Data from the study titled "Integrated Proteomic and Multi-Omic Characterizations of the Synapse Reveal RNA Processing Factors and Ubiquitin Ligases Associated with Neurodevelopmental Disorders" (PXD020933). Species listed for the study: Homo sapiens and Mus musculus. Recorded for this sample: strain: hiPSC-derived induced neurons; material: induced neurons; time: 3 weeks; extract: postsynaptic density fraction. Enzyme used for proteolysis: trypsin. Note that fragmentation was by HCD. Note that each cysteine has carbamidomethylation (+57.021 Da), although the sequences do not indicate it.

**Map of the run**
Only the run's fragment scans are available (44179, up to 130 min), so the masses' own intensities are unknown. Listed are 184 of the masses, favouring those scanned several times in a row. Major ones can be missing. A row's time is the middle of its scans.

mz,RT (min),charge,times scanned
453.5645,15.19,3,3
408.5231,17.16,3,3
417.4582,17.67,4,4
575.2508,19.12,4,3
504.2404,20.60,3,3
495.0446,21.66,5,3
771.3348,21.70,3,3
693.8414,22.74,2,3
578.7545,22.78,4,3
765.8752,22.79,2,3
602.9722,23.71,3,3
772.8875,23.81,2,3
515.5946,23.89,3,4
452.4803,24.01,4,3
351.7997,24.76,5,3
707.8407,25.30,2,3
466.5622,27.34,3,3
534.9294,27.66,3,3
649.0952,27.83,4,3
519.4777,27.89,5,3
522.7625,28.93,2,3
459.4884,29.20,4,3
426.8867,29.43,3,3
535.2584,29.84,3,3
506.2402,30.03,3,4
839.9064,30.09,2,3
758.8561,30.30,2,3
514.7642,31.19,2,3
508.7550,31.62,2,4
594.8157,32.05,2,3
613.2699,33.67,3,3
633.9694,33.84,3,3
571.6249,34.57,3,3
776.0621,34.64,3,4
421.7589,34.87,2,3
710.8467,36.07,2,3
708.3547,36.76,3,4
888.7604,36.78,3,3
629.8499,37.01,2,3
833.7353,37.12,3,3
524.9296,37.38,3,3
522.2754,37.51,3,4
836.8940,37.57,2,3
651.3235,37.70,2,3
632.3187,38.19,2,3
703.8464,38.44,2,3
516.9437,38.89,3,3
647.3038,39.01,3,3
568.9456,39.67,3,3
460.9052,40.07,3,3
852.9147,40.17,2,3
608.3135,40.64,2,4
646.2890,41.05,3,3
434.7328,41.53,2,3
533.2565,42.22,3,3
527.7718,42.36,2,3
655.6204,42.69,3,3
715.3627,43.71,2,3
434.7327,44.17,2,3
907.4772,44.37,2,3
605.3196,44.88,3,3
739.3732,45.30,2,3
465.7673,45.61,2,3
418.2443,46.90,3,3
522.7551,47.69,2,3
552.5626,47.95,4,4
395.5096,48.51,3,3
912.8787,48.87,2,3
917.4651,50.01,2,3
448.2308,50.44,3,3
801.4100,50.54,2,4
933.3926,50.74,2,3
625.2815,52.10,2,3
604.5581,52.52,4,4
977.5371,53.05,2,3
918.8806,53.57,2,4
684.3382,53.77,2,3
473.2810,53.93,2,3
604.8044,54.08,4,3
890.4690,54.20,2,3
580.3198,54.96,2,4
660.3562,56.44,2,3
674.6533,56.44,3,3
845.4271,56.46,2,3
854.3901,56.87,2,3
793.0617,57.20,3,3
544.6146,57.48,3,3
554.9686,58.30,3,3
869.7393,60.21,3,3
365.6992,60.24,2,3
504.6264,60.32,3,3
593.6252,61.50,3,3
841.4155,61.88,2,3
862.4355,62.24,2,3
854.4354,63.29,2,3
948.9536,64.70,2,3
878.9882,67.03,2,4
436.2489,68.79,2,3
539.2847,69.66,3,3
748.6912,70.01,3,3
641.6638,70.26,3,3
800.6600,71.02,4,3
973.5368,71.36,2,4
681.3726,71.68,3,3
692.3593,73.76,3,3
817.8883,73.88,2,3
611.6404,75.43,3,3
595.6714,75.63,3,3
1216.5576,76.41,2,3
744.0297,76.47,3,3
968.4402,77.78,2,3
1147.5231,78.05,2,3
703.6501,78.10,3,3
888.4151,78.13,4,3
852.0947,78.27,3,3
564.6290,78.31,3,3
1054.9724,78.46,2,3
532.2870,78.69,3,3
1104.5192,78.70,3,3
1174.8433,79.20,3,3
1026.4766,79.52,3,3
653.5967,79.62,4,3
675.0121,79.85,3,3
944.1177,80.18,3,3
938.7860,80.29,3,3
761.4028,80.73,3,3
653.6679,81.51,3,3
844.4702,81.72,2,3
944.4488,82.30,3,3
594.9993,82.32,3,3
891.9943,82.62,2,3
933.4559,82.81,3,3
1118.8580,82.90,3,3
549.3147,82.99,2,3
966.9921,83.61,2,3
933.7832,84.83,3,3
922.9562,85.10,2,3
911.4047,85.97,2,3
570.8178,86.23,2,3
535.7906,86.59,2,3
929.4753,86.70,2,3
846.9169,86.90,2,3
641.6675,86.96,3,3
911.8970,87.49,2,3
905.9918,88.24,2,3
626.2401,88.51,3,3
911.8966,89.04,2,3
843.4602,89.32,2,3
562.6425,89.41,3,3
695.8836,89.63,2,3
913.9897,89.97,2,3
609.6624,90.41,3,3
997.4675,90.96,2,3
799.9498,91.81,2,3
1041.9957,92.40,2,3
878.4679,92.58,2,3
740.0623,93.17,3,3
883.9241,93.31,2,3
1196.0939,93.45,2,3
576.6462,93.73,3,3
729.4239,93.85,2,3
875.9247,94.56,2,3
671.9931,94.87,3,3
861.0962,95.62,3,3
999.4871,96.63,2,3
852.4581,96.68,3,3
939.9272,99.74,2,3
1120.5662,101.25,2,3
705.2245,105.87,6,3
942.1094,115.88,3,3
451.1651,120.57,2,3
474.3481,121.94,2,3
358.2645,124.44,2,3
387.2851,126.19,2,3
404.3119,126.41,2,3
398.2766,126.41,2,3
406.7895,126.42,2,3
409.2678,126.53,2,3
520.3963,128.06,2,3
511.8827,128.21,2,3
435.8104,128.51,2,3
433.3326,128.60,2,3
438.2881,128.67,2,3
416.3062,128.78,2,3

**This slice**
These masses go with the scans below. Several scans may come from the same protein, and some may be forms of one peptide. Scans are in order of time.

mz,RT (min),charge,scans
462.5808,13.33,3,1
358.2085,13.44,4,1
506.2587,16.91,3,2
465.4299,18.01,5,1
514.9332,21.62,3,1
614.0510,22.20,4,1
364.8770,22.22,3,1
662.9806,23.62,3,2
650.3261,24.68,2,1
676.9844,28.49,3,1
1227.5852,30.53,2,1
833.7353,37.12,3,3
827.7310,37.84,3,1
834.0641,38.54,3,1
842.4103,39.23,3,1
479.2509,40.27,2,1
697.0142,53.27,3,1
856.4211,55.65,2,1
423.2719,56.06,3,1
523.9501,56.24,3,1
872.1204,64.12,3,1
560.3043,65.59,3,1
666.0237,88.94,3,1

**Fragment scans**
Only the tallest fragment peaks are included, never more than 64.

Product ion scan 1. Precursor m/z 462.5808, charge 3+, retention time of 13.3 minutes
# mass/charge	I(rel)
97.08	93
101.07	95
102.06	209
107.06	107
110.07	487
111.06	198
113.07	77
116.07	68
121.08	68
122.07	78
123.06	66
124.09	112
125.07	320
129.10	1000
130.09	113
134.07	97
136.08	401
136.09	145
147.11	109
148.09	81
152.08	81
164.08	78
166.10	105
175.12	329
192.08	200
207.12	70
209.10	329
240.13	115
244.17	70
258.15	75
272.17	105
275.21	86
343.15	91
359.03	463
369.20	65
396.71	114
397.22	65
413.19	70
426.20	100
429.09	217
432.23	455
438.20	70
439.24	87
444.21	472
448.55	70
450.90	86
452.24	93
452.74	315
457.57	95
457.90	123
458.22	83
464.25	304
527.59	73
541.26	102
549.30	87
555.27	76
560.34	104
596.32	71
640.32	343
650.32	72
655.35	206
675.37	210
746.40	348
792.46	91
Peptide call: KDEAPVADGVEKK 0.98
Annotation:
imm E	102.06
y1-H2O	129.10
y1-NH3	130.09
y1	147.11
y2	275.21
b4-H2O	426.20
b4	444.21
b5	541.26
y5	560.34
b6	640.32
y6	675.37
y7	746.40

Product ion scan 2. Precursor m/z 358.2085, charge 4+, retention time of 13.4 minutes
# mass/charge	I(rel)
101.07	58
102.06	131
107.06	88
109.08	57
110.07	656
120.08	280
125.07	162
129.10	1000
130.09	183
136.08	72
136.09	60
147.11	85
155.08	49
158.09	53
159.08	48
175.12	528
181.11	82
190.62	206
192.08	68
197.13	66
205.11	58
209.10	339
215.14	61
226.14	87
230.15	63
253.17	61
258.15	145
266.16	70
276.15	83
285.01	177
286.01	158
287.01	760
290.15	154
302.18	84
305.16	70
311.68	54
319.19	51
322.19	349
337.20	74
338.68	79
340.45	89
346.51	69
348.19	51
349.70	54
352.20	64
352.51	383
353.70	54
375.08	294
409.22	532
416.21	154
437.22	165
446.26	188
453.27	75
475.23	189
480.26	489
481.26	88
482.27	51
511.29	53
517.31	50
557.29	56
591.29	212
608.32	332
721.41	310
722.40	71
Peptide call: AHKAATKIQASFR via the M+1 peak 0.99
Annotation:
imm Q	101.07
imm H	110.07
imm F	120.08
y1-NH3	158.09
int(AS)	159.08
y1	175.12
a2	181.11
y3^2+	205.11
b2	209.10
int(TK)	230.15
int(HK)	266.16
y2-NH3	305.16
b3-H2O	319.19
y2	322.19
b3	337.20
y6-H2O^2+	352.20
p-NH3^4+	353.70
y3	409.22
y12^3+	453.27
y4	480.26
y9^2+	511.29
y5-NH3	591.29
y5	608.32
y6	721.41

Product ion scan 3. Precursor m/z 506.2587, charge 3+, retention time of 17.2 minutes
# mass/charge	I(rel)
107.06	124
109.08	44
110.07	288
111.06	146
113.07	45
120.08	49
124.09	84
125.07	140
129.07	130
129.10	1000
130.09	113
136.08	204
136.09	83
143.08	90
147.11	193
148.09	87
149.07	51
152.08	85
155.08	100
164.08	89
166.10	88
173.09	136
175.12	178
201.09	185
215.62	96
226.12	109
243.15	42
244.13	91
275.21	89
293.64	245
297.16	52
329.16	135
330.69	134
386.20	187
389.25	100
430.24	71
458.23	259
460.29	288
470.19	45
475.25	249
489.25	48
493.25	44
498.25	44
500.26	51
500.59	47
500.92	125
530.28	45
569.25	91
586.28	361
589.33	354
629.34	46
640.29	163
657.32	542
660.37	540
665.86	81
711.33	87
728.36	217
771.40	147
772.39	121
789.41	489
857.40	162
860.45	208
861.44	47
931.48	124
Peptide call: KDDVQAAEAEANKK 0.99
Annotation:
y1-H2O	129.10
y1-NH3	130.09
int(AA)	143.08
y1	147.11
int(AE-CO)	173.09
int(AE)	201.09
b2-H2O	226.12
int(NK)	243.15
b2	244.13
y2	275.21
b5^2+	293.64
b6^2+	329.16
y6^2+	330.69
y7-H2O^2+	386.20
y3	389.25
b4	458.23
y4	460.29
p-H2O^3+	500.26
p-NH3^3+	500.59
y10^2+	530.28
b5-NH3	569.25
b5	586.28
y5	589.33
b6-NH3	640.29
b6	657.32
y6	660.37
b7-NH3	711.33
b7	728.36
y7-H2O	771.40
y7-NH3	772.39
y7	789.41
b8	857.40
y8	860.45
y9	931.48

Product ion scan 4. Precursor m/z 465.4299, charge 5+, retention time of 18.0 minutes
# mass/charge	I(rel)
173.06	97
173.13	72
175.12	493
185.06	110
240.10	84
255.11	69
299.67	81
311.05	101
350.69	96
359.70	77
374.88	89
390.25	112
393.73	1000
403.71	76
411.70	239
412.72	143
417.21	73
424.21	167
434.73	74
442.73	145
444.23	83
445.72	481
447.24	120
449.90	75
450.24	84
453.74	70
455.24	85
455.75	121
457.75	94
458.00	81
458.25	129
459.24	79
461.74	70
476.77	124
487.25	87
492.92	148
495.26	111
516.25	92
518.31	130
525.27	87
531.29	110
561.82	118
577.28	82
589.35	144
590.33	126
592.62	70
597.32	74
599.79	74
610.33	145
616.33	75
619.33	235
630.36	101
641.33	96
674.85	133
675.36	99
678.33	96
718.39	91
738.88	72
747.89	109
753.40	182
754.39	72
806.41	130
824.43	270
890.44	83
Peptide call: NDDDQKIEQDGIKPEDKAHK 0.90
Annotation:
y5^2+	299.67
y10^3+	374.88
y7-H2O^2+	403.71
y7^2+	412.72
y8^2+	476.77
y10^2+	561.82
y11-H2O^2+	610.33
y11^2+	619.33
y12-NH3^2+	674.85
y13-H2O^2+	738.88
y13^2+	747.89
y7-H2O	806.41
y7	824.43

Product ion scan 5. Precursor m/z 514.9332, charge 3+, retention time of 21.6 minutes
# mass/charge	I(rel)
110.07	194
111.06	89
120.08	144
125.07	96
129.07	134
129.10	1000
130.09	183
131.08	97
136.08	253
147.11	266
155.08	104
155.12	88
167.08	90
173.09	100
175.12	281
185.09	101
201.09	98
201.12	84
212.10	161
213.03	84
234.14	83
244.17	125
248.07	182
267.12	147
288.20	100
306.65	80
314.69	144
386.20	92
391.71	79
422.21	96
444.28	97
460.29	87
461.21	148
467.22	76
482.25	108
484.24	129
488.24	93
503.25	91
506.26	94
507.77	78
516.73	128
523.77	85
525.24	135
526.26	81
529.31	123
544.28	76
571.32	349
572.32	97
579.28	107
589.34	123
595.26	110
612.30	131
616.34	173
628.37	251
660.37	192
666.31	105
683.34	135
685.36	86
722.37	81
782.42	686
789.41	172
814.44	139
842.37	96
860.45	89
Relative to scan 3, this peptide measures about 26.02 Da heavier. The peaks in common include that scan's y1, y4, y6, y7 and y8. Shifted by that mass, divided by the ion's charge: that scan's b4 to 484.24, b5 to 612.30, b5^2+ to 306.65, b6 to 683.34.
Peptide call: [+26.0157]-KDDVQAAEAEANKK 0.90
Annotation:
y1-H2O	129.10
y1-NH3	130.09
y1	147.11
b1	155.12
b5^2+	306.65
y7-H2O^2+	386.20
y8-NH3^2+	422.21
y4	460.29
b4-NH3	467.22
b4	484.24
y5-H2O	571.32
b5	612.30
y6	660.37
b6-NH3	666.31
b6	683.34
y7	789.41
y8	860.45

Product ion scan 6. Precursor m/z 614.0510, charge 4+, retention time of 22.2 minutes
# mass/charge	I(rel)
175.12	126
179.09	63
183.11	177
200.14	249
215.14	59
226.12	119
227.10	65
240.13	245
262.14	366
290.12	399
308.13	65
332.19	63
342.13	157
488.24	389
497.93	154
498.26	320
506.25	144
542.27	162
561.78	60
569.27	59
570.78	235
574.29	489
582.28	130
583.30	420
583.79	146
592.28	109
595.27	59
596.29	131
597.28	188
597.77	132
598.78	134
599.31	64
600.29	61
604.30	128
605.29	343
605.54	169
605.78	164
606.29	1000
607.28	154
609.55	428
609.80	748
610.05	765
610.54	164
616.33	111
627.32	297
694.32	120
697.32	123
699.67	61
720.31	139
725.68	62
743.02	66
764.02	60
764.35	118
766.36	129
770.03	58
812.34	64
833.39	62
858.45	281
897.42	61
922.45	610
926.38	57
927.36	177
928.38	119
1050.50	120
Peptide call: QVEKNDDDQKIEQD[-18.0106]GIKPEDK 0.30; alternatively QVEKNDDDQKIE[-18.0106]QDGIKPEDK 0.05; alternatively another sequence or form 0.65
Annotation for the first candidate:
a2	200.14
y2	262.14
int(PED)	342.13
y4	488.24
y9^2+	506.25
y14^3+	542.27
y10-H2O^2+	561.78
y10^2+	570.78
b5-NH3	582.28
b5	599.31
p-H2O^4+	609.55
p-NH3^4+	609.80
p-NH3^4+ isotope	610.05
y5	616.33
y11^2+	627.32
b6-NH3	697.32
y18^3+	699.67
b7-NH3	812.34
b8-H2O	926.38
b8-NH3	927.36

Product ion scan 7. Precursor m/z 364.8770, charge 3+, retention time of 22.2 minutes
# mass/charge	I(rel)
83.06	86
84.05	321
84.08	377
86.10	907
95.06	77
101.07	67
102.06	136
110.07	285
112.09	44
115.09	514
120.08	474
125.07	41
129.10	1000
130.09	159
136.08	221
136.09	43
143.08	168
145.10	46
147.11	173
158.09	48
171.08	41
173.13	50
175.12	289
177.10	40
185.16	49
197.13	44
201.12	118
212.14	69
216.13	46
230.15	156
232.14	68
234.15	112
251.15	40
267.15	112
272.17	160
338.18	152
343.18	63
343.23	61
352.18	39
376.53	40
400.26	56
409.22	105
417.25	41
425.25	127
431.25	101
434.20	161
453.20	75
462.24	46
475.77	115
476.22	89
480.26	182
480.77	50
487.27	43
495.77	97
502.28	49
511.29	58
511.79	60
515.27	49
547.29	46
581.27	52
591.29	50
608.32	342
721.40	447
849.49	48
Peptide call: AATKIQASFR 0.99
Annotation:
imm Q-NH3	84.05
imm K-NH3	84.08
imm L/I	86.10
imm Q	101.07
imm R-NH3	112.09
a2	115.09
imm F	120.08
b2-H2O	125.07
b2	143.08
y1-NH3	158.09
y1	175.12
int(TK-H2O)	212.14
a3	216.13
int(TK)	230.15
int(TKI)	343.23
y3	409.22
y7^2+	425.25
y4-H2O	462.24
y8^2+	475.77
y4	480.26
y9-H2O^2+	502.28
y9^2+	511.29
y9^2+ isotope	511.79
y5-NH3	591.29
y5	608.32
y6	721.40
y7	849.49

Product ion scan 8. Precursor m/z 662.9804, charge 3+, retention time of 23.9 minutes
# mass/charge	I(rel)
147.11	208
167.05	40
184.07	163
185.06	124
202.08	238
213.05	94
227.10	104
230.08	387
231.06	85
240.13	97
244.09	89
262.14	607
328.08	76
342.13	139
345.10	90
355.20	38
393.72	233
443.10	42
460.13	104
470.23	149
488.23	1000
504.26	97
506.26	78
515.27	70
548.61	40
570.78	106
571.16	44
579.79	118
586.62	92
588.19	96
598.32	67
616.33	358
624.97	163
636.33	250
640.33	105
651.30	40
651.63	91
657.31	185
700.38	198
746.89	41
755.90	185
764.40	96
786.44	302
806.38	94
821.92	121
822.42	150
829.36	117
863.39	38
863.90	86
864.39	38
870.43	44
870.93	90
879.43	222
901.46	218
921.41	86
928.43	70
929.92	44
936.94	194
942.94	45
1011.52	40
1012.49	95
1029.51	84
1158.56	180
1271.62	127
Against scan 4, this peptide measures about 336.19 Da lighter. Shifted by that mass, divided by the ion's charge: scan 4's y7 to 488.23 (y4 here), y10^2+ to 393.72 (y7^2+ here), y13^2+ to 579.79 (y10^2+ here).
Peptide call: NDDDQKIEQDGIKPEDK 0.99
Annotation:
y1	147.11
a2	202.08
b2-NH3	213.05
int(PE)	227.10
b2	230.08
int(DD)	231.06
int(DQ)	244.09
y2	262.14
b3-NH3	328.08
int(PED)	342.13
b3	345.10
int(KPE)	355.20
y7^2+	393.72
b4-NH3	443.10
b4	460.13
y4-H2O	470.23
y4	488.23
y9-H2O^2+	506.26
y9^2+	515.27
y10-H2O^2+	570.78
b5-NH3	571.16
y10^2+	579.79
y15^3+	586.62
b5	588.19
y5-H2O	598.32
y5	616.33
y16^3+	624.97
y11^2+	636.33
p-NH3^3+	657.31
y12^2+	700.38
y13-NH3^2+	755.90
y13^2+	764.40
y7	786.44
y14^2+	821.92
y14^2+ isotope	822.42
b7	829.36
b15^2+	863.39
y15-H2O^2+	870.43
y15-NH3^2+	870.93
y15^2+	879.43
y8	901.46
y16-NH3^2+	928.43
y16^2+	936.94
y9-H2O	1011.52
y9-NH3	1012.49
y9	1029.51
y10	1158.56

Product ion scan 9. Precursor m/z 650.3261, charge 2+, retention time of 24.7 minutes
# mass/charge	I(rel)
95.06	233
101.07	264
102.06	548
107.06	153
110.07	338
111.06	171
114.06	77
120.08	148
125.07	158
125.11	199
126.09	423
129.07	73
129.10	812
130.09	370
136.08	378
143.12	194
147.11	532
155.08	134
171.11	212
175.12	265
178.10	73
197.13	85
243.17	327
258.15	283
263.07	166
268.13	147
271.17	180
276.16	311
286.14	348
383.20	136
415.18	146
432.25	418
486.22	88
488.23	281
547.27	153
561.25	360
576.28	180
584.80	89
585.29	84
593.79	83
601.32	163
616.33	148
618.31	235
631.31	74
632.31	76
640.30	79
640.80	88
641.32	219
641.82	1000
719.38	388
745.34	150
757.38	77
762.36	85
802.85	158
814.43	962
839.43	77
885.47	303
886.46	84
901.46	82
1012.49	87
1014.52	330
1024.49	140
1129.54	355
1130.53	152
Peptide call: [+42.0106]-KDEAPVADGVEK 0.90
Annotation:
imm E	102.06
y1-H2O	129.10
y1-NH3	130.09
a1	143.12
y1	147.11
b1	171.11
int(PV)	197.13
a2	258.15
b2-H2O	268.13
y2	276.16
b2	286.14
int(PVAD)	383.20
b3	415.18
y4	432.25
b4	486.22
y5	547.27
y6	618.31
p-H2O^2+	641.32
p-NH3^2+	641.82
y8	814.43
y9	885.47
y10	1014.52
b10	1024.49
y11	1129.54

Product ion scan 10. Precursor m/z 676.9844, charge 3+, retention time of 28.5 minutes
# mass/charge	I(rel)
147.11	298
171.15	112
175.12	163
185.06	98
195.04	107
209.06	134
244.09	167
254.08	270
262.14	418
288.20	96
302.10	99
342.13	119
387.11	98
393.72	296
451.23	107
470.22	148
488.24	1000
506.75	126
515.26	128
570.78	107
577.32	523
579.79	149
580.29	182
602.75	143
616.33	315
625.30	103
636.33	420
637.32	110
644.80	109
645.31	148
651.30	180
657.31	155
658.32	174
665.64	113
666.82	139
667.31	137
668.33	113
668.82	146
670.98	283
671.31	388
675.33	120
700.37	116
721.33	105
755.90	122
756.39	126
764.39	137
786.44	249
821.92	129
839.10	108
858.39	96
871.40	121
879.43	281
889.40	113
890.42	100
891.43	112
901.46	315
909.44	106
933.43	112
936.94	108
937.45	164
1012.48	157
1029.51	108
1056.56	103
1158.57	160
Relative to scan 8, the neutral mass is about 42.01 Da heavier. The peaks in common include scan 8's y10, y10^2+, y11^2+, y12^2+, y13^2+, y14^2+, y15^2+ and y16^2+. Moved by the same mass: that scan's b3 to 387.11.
Peptide call: [+42.0106]-NDDDQKIEQDGIKPEDK 0.85; alternatively another sequence or form 0.15
Annotation:
y1	147.11
a2	244.09
b2-H2O	254.08
y2	262.14
int(PED)	342.13
b3	387.11
y7^2+	393.72
y8^2+	451.23
y4-H2O	470.22
y4	488.24
y9-NH3^2+	506.75
y9^2+	515.26
y10-H2O^2+	570.78
y10^2+	579.79
y10^2+ isotope	580.29
y5	616.33
y11^2+	636.33
p-H2O^3+	670.98
p-NH3^3+	671.31
y12^2+	700.37
y13-NH3^2+	755.90
y13^2+	764.39
y7	786.44
y14^2+	821.92
y15^2+	879.43
y8	901.46
y16^2+	936.94
y9-NH3	1012.48
y9	1029.51
y10	1158.57

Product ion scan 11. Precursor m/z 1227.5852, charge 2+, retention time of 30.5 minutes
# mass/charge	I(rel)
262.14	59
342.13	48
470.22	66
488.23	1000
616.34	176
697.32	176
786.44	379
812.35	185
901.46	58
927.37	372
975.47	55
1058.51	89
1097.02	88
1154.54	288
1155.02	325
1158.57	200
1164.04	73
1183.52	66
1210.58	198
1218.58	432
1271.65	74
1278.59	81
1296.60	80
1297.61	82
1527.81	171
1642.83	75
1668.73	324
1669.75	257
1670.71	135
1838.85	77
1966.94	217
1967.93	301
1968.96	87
Relative to scan 8, the neutral mass is about 467.24 Da heavier. The peaks in common include scan 8's y2, y4, y5, y7, y8 and y10. Shifted by that mass, divided by the ion's charge: that scan's b2 to 697.32 (b6 here), b3 to 812.35 (b7 here), b4 to 927.37 (b8 here), b7 to 1296.60 (b11 here), b15^2+ to 1097.02 (b19^2+ here).
Peptide call: [-17.0265]-QVEKNDDDQKIEQDGIKPEDK 0.99
Annotation:
y2	262.14
int(PED)	342.13
y4-H2O	470.22
y4	488.23
y5	616.34
b6	697.32
y7	786.44
b7	812.35
y8	901.46
b8	927.37
b17-NH3^2+	975.47
b19^2+	1097.02
b20^2+	1154.54
y10	1158.57
b10	1183.52
p-H2O^2+	1218.58
y11	1271.65
b11-H2O	1278.59
b11	1296.60
b11 isotope	1297.61
y13	1527.81
y14	1642.83
b14	1668.73
b16	1838.85
b17	1966.94
b17 isotope	1967.93

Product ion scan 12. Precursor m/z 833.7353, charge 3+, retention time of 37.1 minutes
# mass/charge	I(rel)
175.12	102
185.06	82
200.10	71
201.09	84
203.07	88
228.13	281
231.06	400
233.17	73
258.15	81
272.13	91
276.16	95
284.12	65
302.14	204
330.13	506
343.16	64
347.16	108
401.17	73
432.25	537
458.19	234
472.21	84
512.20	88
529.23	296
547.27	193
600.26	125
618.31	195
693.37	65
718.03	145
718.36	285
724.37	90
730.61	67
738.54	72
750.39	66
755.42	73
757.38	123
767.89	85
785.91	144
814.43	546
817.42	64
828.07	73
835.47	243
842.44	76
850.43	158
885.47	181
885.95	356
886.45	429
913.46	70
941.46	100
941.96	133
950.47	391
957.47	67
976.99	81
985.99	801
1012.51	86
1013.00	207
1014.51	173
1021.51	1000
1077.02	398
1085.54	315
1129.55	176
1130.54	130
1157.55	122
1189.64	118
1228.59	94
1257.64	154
Against scan 9, this peptide measures about 1199.55 Da heavier. Recurring here: that scan's y2, y4, y5, y6, y8, y9, y10 and y11.
Peptide call: DDVQAAEAEANKKDEAPVADGVEK 0.99
Annotation:
int(QA)	200.10
int(AE)	201.09
a2	203.07
int(VQ)	228.13
b2	231.06
y2-H2O	258.15
int(AAE)	272.13
y2	276.16
a3	302.14
b3	330.13
int(DVQ)	343.16
int(AEAE)	401.17
y4	432.25
b4	458.19
b5-NH3	512.20
b5	529.23
y5	547.27
b6	600.26
y6	618.31
y13^2+	693.37
y14^2+	750.39
y15^2+	785.91
y8	814.43
p-NH3^3+	828.07
y16^2+	850.43
y9	885.47
y17^2+	885.95
y17^2+ isotope	886.45
y18-NH3^2+	941.96
y18^2+	950.47
y19-H2O^2+	976.99
y19^2+	985.99
y20-NH3^2+	1013.00
y10	1014.51
y20^2+	1021.51
y21-NH3^2+	1077.02
y21^2+	1085.54
y11	1129.55
y12	1257.64

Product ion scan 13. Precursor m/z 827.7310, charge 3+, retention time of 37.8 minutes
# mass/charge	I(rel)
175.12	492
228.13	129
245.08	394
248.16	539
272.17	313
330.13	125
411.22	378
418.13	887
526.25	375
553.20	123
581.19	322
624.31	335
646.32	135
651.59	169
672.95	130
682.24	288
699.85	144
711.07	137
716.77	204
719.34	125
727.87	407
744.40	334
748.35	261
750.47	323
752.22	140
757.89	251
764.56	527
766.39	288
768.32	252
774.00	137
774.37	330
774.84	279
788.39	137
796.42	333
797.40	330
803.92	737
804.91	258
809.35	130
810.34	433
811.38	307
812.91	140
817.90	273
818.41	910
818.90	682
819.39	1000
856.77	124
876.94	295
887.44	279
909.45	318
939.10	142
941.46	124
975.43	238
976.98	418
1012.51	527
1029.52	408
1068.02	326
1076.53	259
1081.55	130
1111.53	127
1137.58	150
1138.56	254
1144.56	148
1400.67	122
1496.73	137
Peptide call: unassigned

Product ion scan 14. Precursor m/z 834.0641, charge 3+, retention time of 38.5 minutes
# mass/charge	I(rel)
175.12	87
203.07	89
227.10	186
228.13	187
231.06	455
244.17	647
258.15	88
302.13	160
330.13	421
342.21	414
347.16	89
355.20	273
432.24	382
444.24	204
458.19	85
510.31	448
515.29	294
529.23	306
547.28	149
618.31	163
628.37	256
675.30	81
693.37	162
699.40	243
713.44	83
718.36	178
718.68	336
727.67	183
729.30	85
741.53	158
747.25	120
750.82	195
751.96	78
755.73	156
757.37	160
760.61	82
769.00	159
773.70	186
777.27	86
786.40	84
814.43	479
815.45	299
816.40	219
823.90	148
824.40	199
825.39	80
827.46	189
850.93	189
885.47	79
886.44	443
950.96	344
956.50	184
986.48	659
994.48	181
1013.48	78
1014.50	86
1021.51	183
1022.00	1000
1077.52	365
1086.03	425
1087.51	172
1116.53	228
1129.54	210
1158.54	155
Compared with scan 12, the neutral mass is about 0.99 Da heavier. Recurring here: that scan's y4, y5, y6, y8, y9, y10, y11 and y13^2+. Shifted by that mass, divided by the ion's charge: scan 12's y15^2+ to 786.40, y16^2+ to 850.93, y17^2+ to 886.44, y18^2+ to 950.96, y19^2+ to 986.48.
Peptide call: DDVQAAEAEAN[+0.9840]KKDEAPVADGVEK 0.95
Annotation:
a2	203.07
int(VQ)	228.13
b2	231.06
y2-H2O	258.15
a3	302.13
b3	330.13
y4	432.24
b4	458.19
b5	529.23
y5	547.28
y6	618.31
y13^2+	693.37
b7	729.30
y15^2+	786.40
y8	814.43
y16^2+	850.93
y9	885.47
y17^2+	886.44
y18^2+	950.96
y19^2+	986.48
y20-NH3^2+	1013.48
y10	1014.50
y20^2+	1022.00
y21-NH3^2+	1077.52
y21^2+	1086.03
y11	1129.54

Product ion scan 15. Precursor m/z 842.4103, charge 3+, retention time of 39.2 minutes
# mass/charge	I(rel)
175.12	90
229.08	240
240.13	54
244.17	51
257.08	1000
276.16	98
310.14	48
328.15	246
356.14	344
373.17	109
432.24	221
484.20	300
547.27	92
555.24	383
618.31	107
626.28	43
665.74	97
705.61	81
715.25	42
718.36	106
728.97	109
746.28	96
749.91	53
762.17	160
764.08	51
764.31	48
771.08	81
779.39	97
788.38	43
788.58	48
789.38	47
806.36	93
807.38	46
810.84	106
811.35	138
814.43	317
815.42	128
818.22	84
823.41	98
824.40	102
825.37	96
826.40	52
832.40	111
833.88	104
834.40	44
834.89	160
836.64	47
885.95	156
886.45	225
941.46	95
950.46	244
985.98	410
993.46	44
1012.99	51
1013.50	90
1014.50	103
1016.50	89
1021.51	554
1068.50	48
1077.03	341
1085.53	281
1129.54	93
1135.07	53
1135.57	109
Against scan 12, this peptide measures about 26.02 Da heavier. Recurring here: scan 12's y6, y8, y11, y17^2+, y18^2+, y19^2+, y20^2+ and y21^2+. Moved by the same mass: scan 12's b3 to 356.14, b4 to 484.20, b5 to 555.24, b6 to 626.28.
Peptide call: [+26.0157]-DDVQAAEAEANKKDEAPVADGVEK 0.90
Annotation:
a2	229.08
b2	257.08
y2	276.16
a3	328.15
b3	356.14
int(KDE)	373.17
y4	432.24
b4	484.20
y5	547.27
b5	555.24
y6	618.31
b6	626.28
y8	814.43
y17^2+	885.95
y17^2+ isotope	886.45
y18-H2O^2+	941.46
y18^2+	950.46
y19^2+	985.98
y20-NH3^2+	1012.99
y20-NH3^2+ isotope	1013.50
y20^2+	1021.51
y21-NH3^2+	1077.03
y21^2+	1085.53
y11	1129.54
y22^2+	1135.07
y22^2+ isotope	1135.57

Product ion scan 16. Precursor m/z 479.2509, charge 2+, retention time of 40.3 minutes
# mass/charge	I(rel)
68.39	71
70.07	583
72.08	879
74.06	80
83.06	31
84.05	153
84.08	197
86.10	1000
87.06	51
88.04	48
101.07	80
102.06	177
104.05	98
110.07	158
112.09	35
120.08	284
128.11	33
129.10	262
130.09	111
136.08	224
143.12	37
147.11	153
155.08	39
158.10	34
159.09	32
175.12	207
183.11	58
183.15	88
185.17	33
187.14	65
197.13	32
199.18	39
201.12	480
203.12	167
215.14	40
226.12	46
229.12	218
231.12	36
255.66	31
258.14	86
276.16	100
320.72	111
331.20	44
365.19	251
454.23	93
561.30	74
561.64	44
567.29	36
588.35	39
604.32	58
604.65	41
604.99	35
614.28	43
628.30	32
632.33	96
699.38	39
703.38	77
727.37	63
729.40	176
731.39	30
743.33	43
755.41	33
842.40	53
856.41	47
Peptide call: DLPGALDEK 0.99
Annotation:
imm P	70.07
imm E-H2O	84.05
imm K-NH3	84.08
imm L/I	86.10
a1	88.04
imm E	102.06
y1-H2O	129.10
y1-NH3	130.09
y1	147.11
a2	201.12
int(PGA)	226.12
b2	229.12
y2-H2O	258.14
y2	276.16
y7^2+	365.19
b5	454.23
y6	632.33

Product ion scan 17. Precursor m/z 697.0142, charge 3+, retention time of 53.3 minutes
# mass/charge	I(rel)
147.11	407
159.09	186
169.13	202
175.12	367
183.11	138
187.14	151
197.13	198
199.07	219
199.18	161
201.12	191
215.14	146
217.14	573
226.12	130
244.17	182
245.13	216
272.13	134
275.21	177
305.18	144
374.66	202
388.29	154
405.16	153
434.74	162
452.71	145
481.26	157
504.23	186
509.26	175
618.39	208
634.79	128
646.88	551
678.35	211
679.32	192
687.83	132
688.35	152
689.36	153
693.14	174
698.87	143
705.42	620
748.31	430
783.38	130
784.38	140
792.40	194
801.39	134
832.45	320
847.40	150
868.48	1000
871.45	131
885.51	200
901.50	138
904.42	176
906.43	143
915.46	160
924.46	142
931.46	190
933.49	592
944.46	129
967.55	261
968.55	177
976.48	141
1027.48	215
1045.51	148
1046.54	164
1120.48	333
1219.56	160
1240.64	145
Peptide call: none found
Several fragments fit a peptide of similar m/z: VPFCPM[+15.9949]VGSEVYSTEIKK [z=3] - y1 147.11, b2 197.13, y2 275.21, y3 388.29, b4 504.23, y5 618.39, y6 705.42, b6 748.31, y7 868.48, b10 1120.48, b11 1219.56, y11 1240.64

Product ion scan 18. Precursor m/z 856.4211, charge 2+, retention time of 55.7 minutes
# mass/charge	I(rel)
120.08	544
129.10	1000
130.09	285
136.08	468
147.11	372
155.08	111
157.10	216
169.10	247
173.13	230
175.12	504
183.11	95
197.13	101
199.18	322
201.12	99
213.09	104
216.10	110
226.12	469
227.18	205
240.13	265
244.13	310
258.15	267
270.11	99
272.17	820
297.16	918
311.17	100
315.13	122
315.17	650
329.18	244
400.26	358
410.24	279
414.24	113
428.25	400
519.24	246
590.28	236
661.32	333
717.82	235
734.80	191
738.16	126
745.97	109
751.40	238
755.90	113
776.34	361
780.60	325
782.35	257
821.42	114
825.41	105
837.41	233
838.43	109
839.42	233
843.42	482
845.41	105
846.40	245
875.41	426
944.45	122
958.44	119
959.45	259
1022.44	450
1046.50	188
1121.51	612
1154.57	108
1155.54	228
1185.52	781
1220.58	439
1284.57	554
Peptide call: GVSAIVYM[+15.9949]VDAADQEK 0.90
Annotation:
a2	129.10
y1-NH3	130.09
imm Y	136.08
y1	147.11
b2	157.10
b3-H2O	226.12
b3	244.13
y2-H2O	258.15
b4-H2O	297.16
int(ADQ)	315.13
b4	315.17
a5	400.26
b5-H2O	410.24
b5	428.25
y4	519.24
y5	590.28
y6	661.32
y7	776.34
b8	837.41
y8	875.41
y9-CH4SO	958.44
y9	1022.44
y10-CH4SO	1121.51
y10	1185.52
y11-CH4SO	1220.58
y11	1284.57

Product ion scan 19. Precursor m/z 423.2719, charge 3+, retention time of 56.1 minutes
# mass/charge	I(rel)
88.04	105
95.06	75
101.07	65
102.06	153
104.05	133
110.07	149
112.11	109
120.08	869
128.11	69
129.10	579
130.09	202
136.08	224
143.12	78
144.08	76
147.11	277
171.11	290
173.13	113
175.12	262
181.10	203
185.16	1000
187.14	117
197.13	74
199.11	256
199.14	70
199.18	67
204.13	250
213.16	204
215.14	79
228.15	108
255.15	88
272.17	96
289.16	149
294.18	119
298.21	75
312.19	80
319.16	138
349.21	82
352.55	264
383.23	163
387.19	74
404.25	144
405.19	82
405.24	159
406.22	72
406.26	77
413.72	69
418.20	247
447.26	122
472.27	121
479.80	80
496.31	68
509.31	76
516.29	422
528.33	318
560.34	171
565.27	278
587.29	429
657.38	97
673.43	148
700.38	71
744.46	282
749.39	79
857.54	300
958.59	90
Peptide call: VIPTLALLKDGK 0.99
Annotation:
imm D	88.04
y1-H2O	129.10
y1-NH3	130.09
y1	147.11
a2	185.16
y2	204.13
b2	213.16
int(IPT-H2O)	294.18
int(LAL)	298.21
int(IPT)	312.19
y3	319.16
y10^3+	352.55
int(PTLA)	383.23
y4	447.26
y9^2+	479.80
int(PTLAL)	496.31
y10^2+	528.33
y5	560.34
y6	673.43
y7	744.46
y8	857.54
y9	958.59
Likely co-fragmented peptide: RAPFDLFENR [z=3] - y1 175.12, b2 228.15, y2 289.16, y3 418.20, b4 472.27, y4 565.27, b5 587.29, b6 700.38

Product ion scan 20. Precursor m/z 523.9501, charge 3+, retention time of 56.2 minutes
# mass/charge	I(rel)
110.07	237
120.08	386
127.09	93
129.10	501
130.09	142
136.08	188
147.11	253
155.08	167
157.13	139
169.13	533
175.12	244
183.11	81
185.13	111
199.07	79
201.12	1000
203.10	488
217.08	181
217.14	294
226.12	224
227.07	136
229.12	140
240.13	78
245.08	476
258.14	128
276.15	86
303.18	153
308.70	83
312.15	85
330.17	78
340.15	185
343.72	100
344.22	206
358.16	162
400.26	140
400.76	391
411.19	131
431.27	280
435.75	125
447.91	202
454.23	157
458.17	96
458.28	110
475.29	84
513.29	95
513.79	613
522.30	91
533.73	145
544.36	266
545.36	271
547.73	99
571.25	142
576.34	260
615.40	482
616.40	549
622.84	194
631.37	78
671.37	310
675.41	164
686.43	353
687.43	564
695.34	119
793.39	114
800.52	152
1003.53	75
Compared with scan 16, this peptide measures about 612.34 Da heavier. Recurring here: scan 16's b2, b5, y1 and y2. Moved by the same mass, divided by the ion's charge: scan 16's y7^2+ to 671.37 (y12^2+ here).
Peptide call: DLPGALDEKELIEK 0.99
Annotation:
y1-H2O	129.10
y1-NH3	130.09
y1	147.11
a2	201.12
b2	229.12
y2-H2O	258.14
y2	276.15
y7-H2O^2+	435.75
y12^3+	447.91
b5	454.23
y11^2+	622.84
y5	631.37
y12^2+	671.37
y8	1003.53
Likely co-fragmented peptide: FKGPFTDVVTTNLK [z=3] - y4 475.29, y5 576.34, y6 675.41, b7 793.39

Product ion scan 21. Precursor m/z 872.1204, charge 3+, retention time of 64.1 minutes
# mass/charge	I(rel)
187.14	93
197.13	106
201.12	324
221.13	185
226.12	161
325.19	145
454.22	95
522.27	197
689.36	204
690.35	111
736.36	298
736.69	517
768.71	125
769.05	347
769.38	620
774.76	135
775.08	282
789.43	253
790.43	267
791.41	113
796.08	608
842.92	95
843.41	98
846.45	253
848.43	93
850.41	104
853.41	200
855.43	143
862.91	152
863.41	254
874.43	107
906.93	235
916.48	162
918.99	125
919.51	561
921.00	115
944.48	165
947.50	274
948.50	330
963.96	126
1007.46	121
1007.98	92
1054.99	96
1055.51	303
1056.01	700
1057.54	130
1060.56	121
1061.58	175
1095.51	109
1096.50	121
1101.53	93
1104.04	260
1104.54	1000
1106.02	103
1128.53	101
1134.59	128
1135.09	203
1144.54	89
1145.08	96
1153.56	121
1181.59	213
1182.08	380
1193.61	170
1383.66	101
Compared with scan 20, this peptide measures about 1044.51 Da heavier. The peaks in common include that scan's b5. Shifted by that mass, divided by the ion's charge: scan 20's y11^2+ to 1145.08 (y20^2+ here), y12^2+ to 1193.61 (y21^2+ here).
Peptide call: DLPGALDEKELIEKM[+15.9949]NLSAIQDR 0.90
Annotation:
a2	201.12
b5	454.22
y6	689.36
y8	916.48
y20^2+	1145.08
b11	1181.59
y21^2+	1193.61

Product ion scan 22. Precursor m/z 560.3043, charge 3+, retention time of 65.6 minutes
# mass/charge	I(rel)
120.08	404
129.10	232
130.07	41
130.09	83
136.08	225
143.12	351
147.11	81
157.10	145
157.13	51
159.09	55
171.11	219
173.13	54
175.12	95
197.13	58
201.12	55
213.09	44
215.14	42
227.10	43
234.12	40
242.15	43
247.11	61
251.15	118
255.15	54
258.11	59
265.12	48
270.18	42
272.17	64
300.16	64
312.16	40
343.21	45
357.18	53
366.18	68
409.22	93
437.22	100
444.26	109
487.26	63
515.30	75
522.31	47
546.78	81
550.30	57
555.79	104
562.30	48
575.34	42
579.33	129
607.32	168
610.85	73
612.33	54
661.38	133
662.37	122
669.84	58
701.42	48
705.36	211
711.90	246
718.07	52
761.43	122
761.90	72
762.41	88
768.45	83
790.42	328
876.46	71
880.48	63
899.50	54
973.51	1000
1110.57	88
Peptide call: VGLADLHPDVFATAPR 0.99
Annotation:
imm F	120.08
a2	129.10
int(GL-CO)	143.12
b2	157.10
int(GL)	171.11
y1	175.12
int(PD)	213.09
int(GLA)	242.15
int(LH)	251.15
y2-NH3	255.15
b3	270.18
y2	272.17
int(LAD)	300.16
y3	343.21
int(GLAD)	357.18
int(DLH)	366.18
int(ADLH)	437.22
y4	444.26
y9^2+	487.26
y5	515.30
y10-H2O^2+	546.78
y10^2+	555.79
y11^2+	612.33
y6	662.37
y12^2+	669.84
y13^2+	705.36
y7	761.43
y14^2+	761.90
y15^2+	790.42
y8	876.46
y9	973.51
y10	1110.57

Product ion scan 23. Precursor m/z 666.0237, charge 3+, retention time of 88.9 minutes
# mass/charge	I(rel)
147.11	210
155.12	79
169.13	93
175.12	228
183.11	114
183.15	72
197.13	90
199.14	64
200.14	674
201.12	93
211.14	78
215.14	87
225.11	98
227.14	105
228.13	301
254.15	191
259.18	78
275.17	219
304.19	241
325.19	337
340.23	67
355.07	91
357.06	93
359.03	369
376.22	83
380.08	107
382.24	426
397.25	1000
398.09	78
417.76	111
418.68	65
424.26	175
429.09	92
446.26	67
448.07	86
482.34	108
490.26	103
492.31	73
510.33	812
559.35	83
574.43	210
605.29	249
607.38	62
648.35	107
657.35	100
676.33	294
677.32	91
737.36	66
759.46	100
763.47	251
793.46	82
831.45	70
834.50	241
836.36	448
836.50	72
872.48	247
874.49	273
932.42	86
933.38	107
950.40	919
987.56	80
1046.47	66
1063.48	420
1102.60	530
Peptide call: [+26.0157]-ISLGLPVGAVINCADNTGAK 0.85; alternatively another sequence or form 0.15
Annotation:
y1	147.11
int(PV-CO)	169.13
int(LP-CO)	183.15
int(PV)	197.13
a2	199.14
y2-H2O	200.14
y2-NH3	201.12
int(LP)	211.14
b2	227.14
int(IN)	228.13
int(PVG)	254.15
y3	275.17
int(PVGA)	325.19
b3	340.23
y4	376.22
b4	397.25
y8^2+	418.68
int(PVGAV)	424.26
a5	482.34
y5	490.26
b5	510.33
y6	605.29
b6	607.38
y7	676.33
b8	763.47
b9	834.50
y8	836.36
y9-NH3	933.38
y9	950.40
y10-NH3	1046.47
y10	1063.48

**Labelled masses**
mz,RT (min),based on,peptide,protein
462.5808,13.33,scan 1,KDEAPVADGVEKK,GAP43
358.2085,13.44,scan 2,AHKAATKIQASFR via the M+1 peak,GAP43
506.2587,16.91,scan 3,KDDVQAAEAEANKK,GAP43
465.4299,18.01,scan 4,NDDDQKIEQDGIKPEDKAHK,GAP43
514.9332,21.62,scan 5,[+26.0157]-KDDVQAAEAEANKK,GAP43
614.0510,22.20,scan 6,QVEKNDDDQKIEQD[-18.0106]GIKPEDK (only a guess),"GAP43, if the peptide is right"
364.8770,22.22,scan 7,AATKIQASFR,GAP43
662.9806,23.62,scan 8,NDDDQKIEQDGIKPEDK,GAP43
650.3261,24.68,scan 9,[+42.0106]-KDEAPVADGVEK,GAP43
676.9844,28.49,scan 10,[+42.0106]-NDDDQKIEQDGIKPEDK,GAP43
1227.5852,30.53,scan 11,[-17.0265]-QVEKNDDDQKIEQDGIKPEDK,GAP43
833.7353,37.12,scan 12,DDVQAAEAEANKKDEAPVADGVEK,GAP43
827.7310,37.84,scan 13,unknown,-
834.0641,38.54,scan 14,DDVQAAEAEAN[+0.9840]KKDEAPVADGVEK,GAP43
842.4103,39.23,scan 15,[+26.0157]-DDVQAAEAEANKKDEAPVADGVEK,GAP43
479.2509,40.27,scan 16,DLPGALDEK,ARL8A
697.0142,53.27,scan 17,unknown,-
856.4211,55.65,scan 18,GVSAIVYM[+15.9949]VDAADQEK,ARL8A
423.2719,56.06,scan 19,VIPTLALLKDGK,TXNDC9
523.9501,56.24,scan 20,DLPGALDEKELIEK,ARL8A
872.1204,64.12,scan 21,DLPGALDEKELIEKM[+15.9949]NLSAIQDR,ARL8A
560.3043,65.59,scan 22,VGLADLHPDVFATAPR,MRPL4
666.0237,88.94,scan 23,[+26.0157]-ISLGLPVGAVINCADNTGAK,RPL23

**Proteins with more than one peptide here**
- Scans 1, 2, 3, 4, 5, 7, 8, 9, 10, 11, 12, 14 and 15: 9 peptides of Neuromodulin (GAP43, P17677). These scans cover residues 10-43 and 56-81 of its 238 residues. Scan 6 may belong here too.
- Scans 16, 18, 20 and 21: 4 peptides of ADP-ribosylation factor-like protein 8A (ARL8A, Q96BM9). These scans cover residues 88-103 and 133-155 of its 186 residues.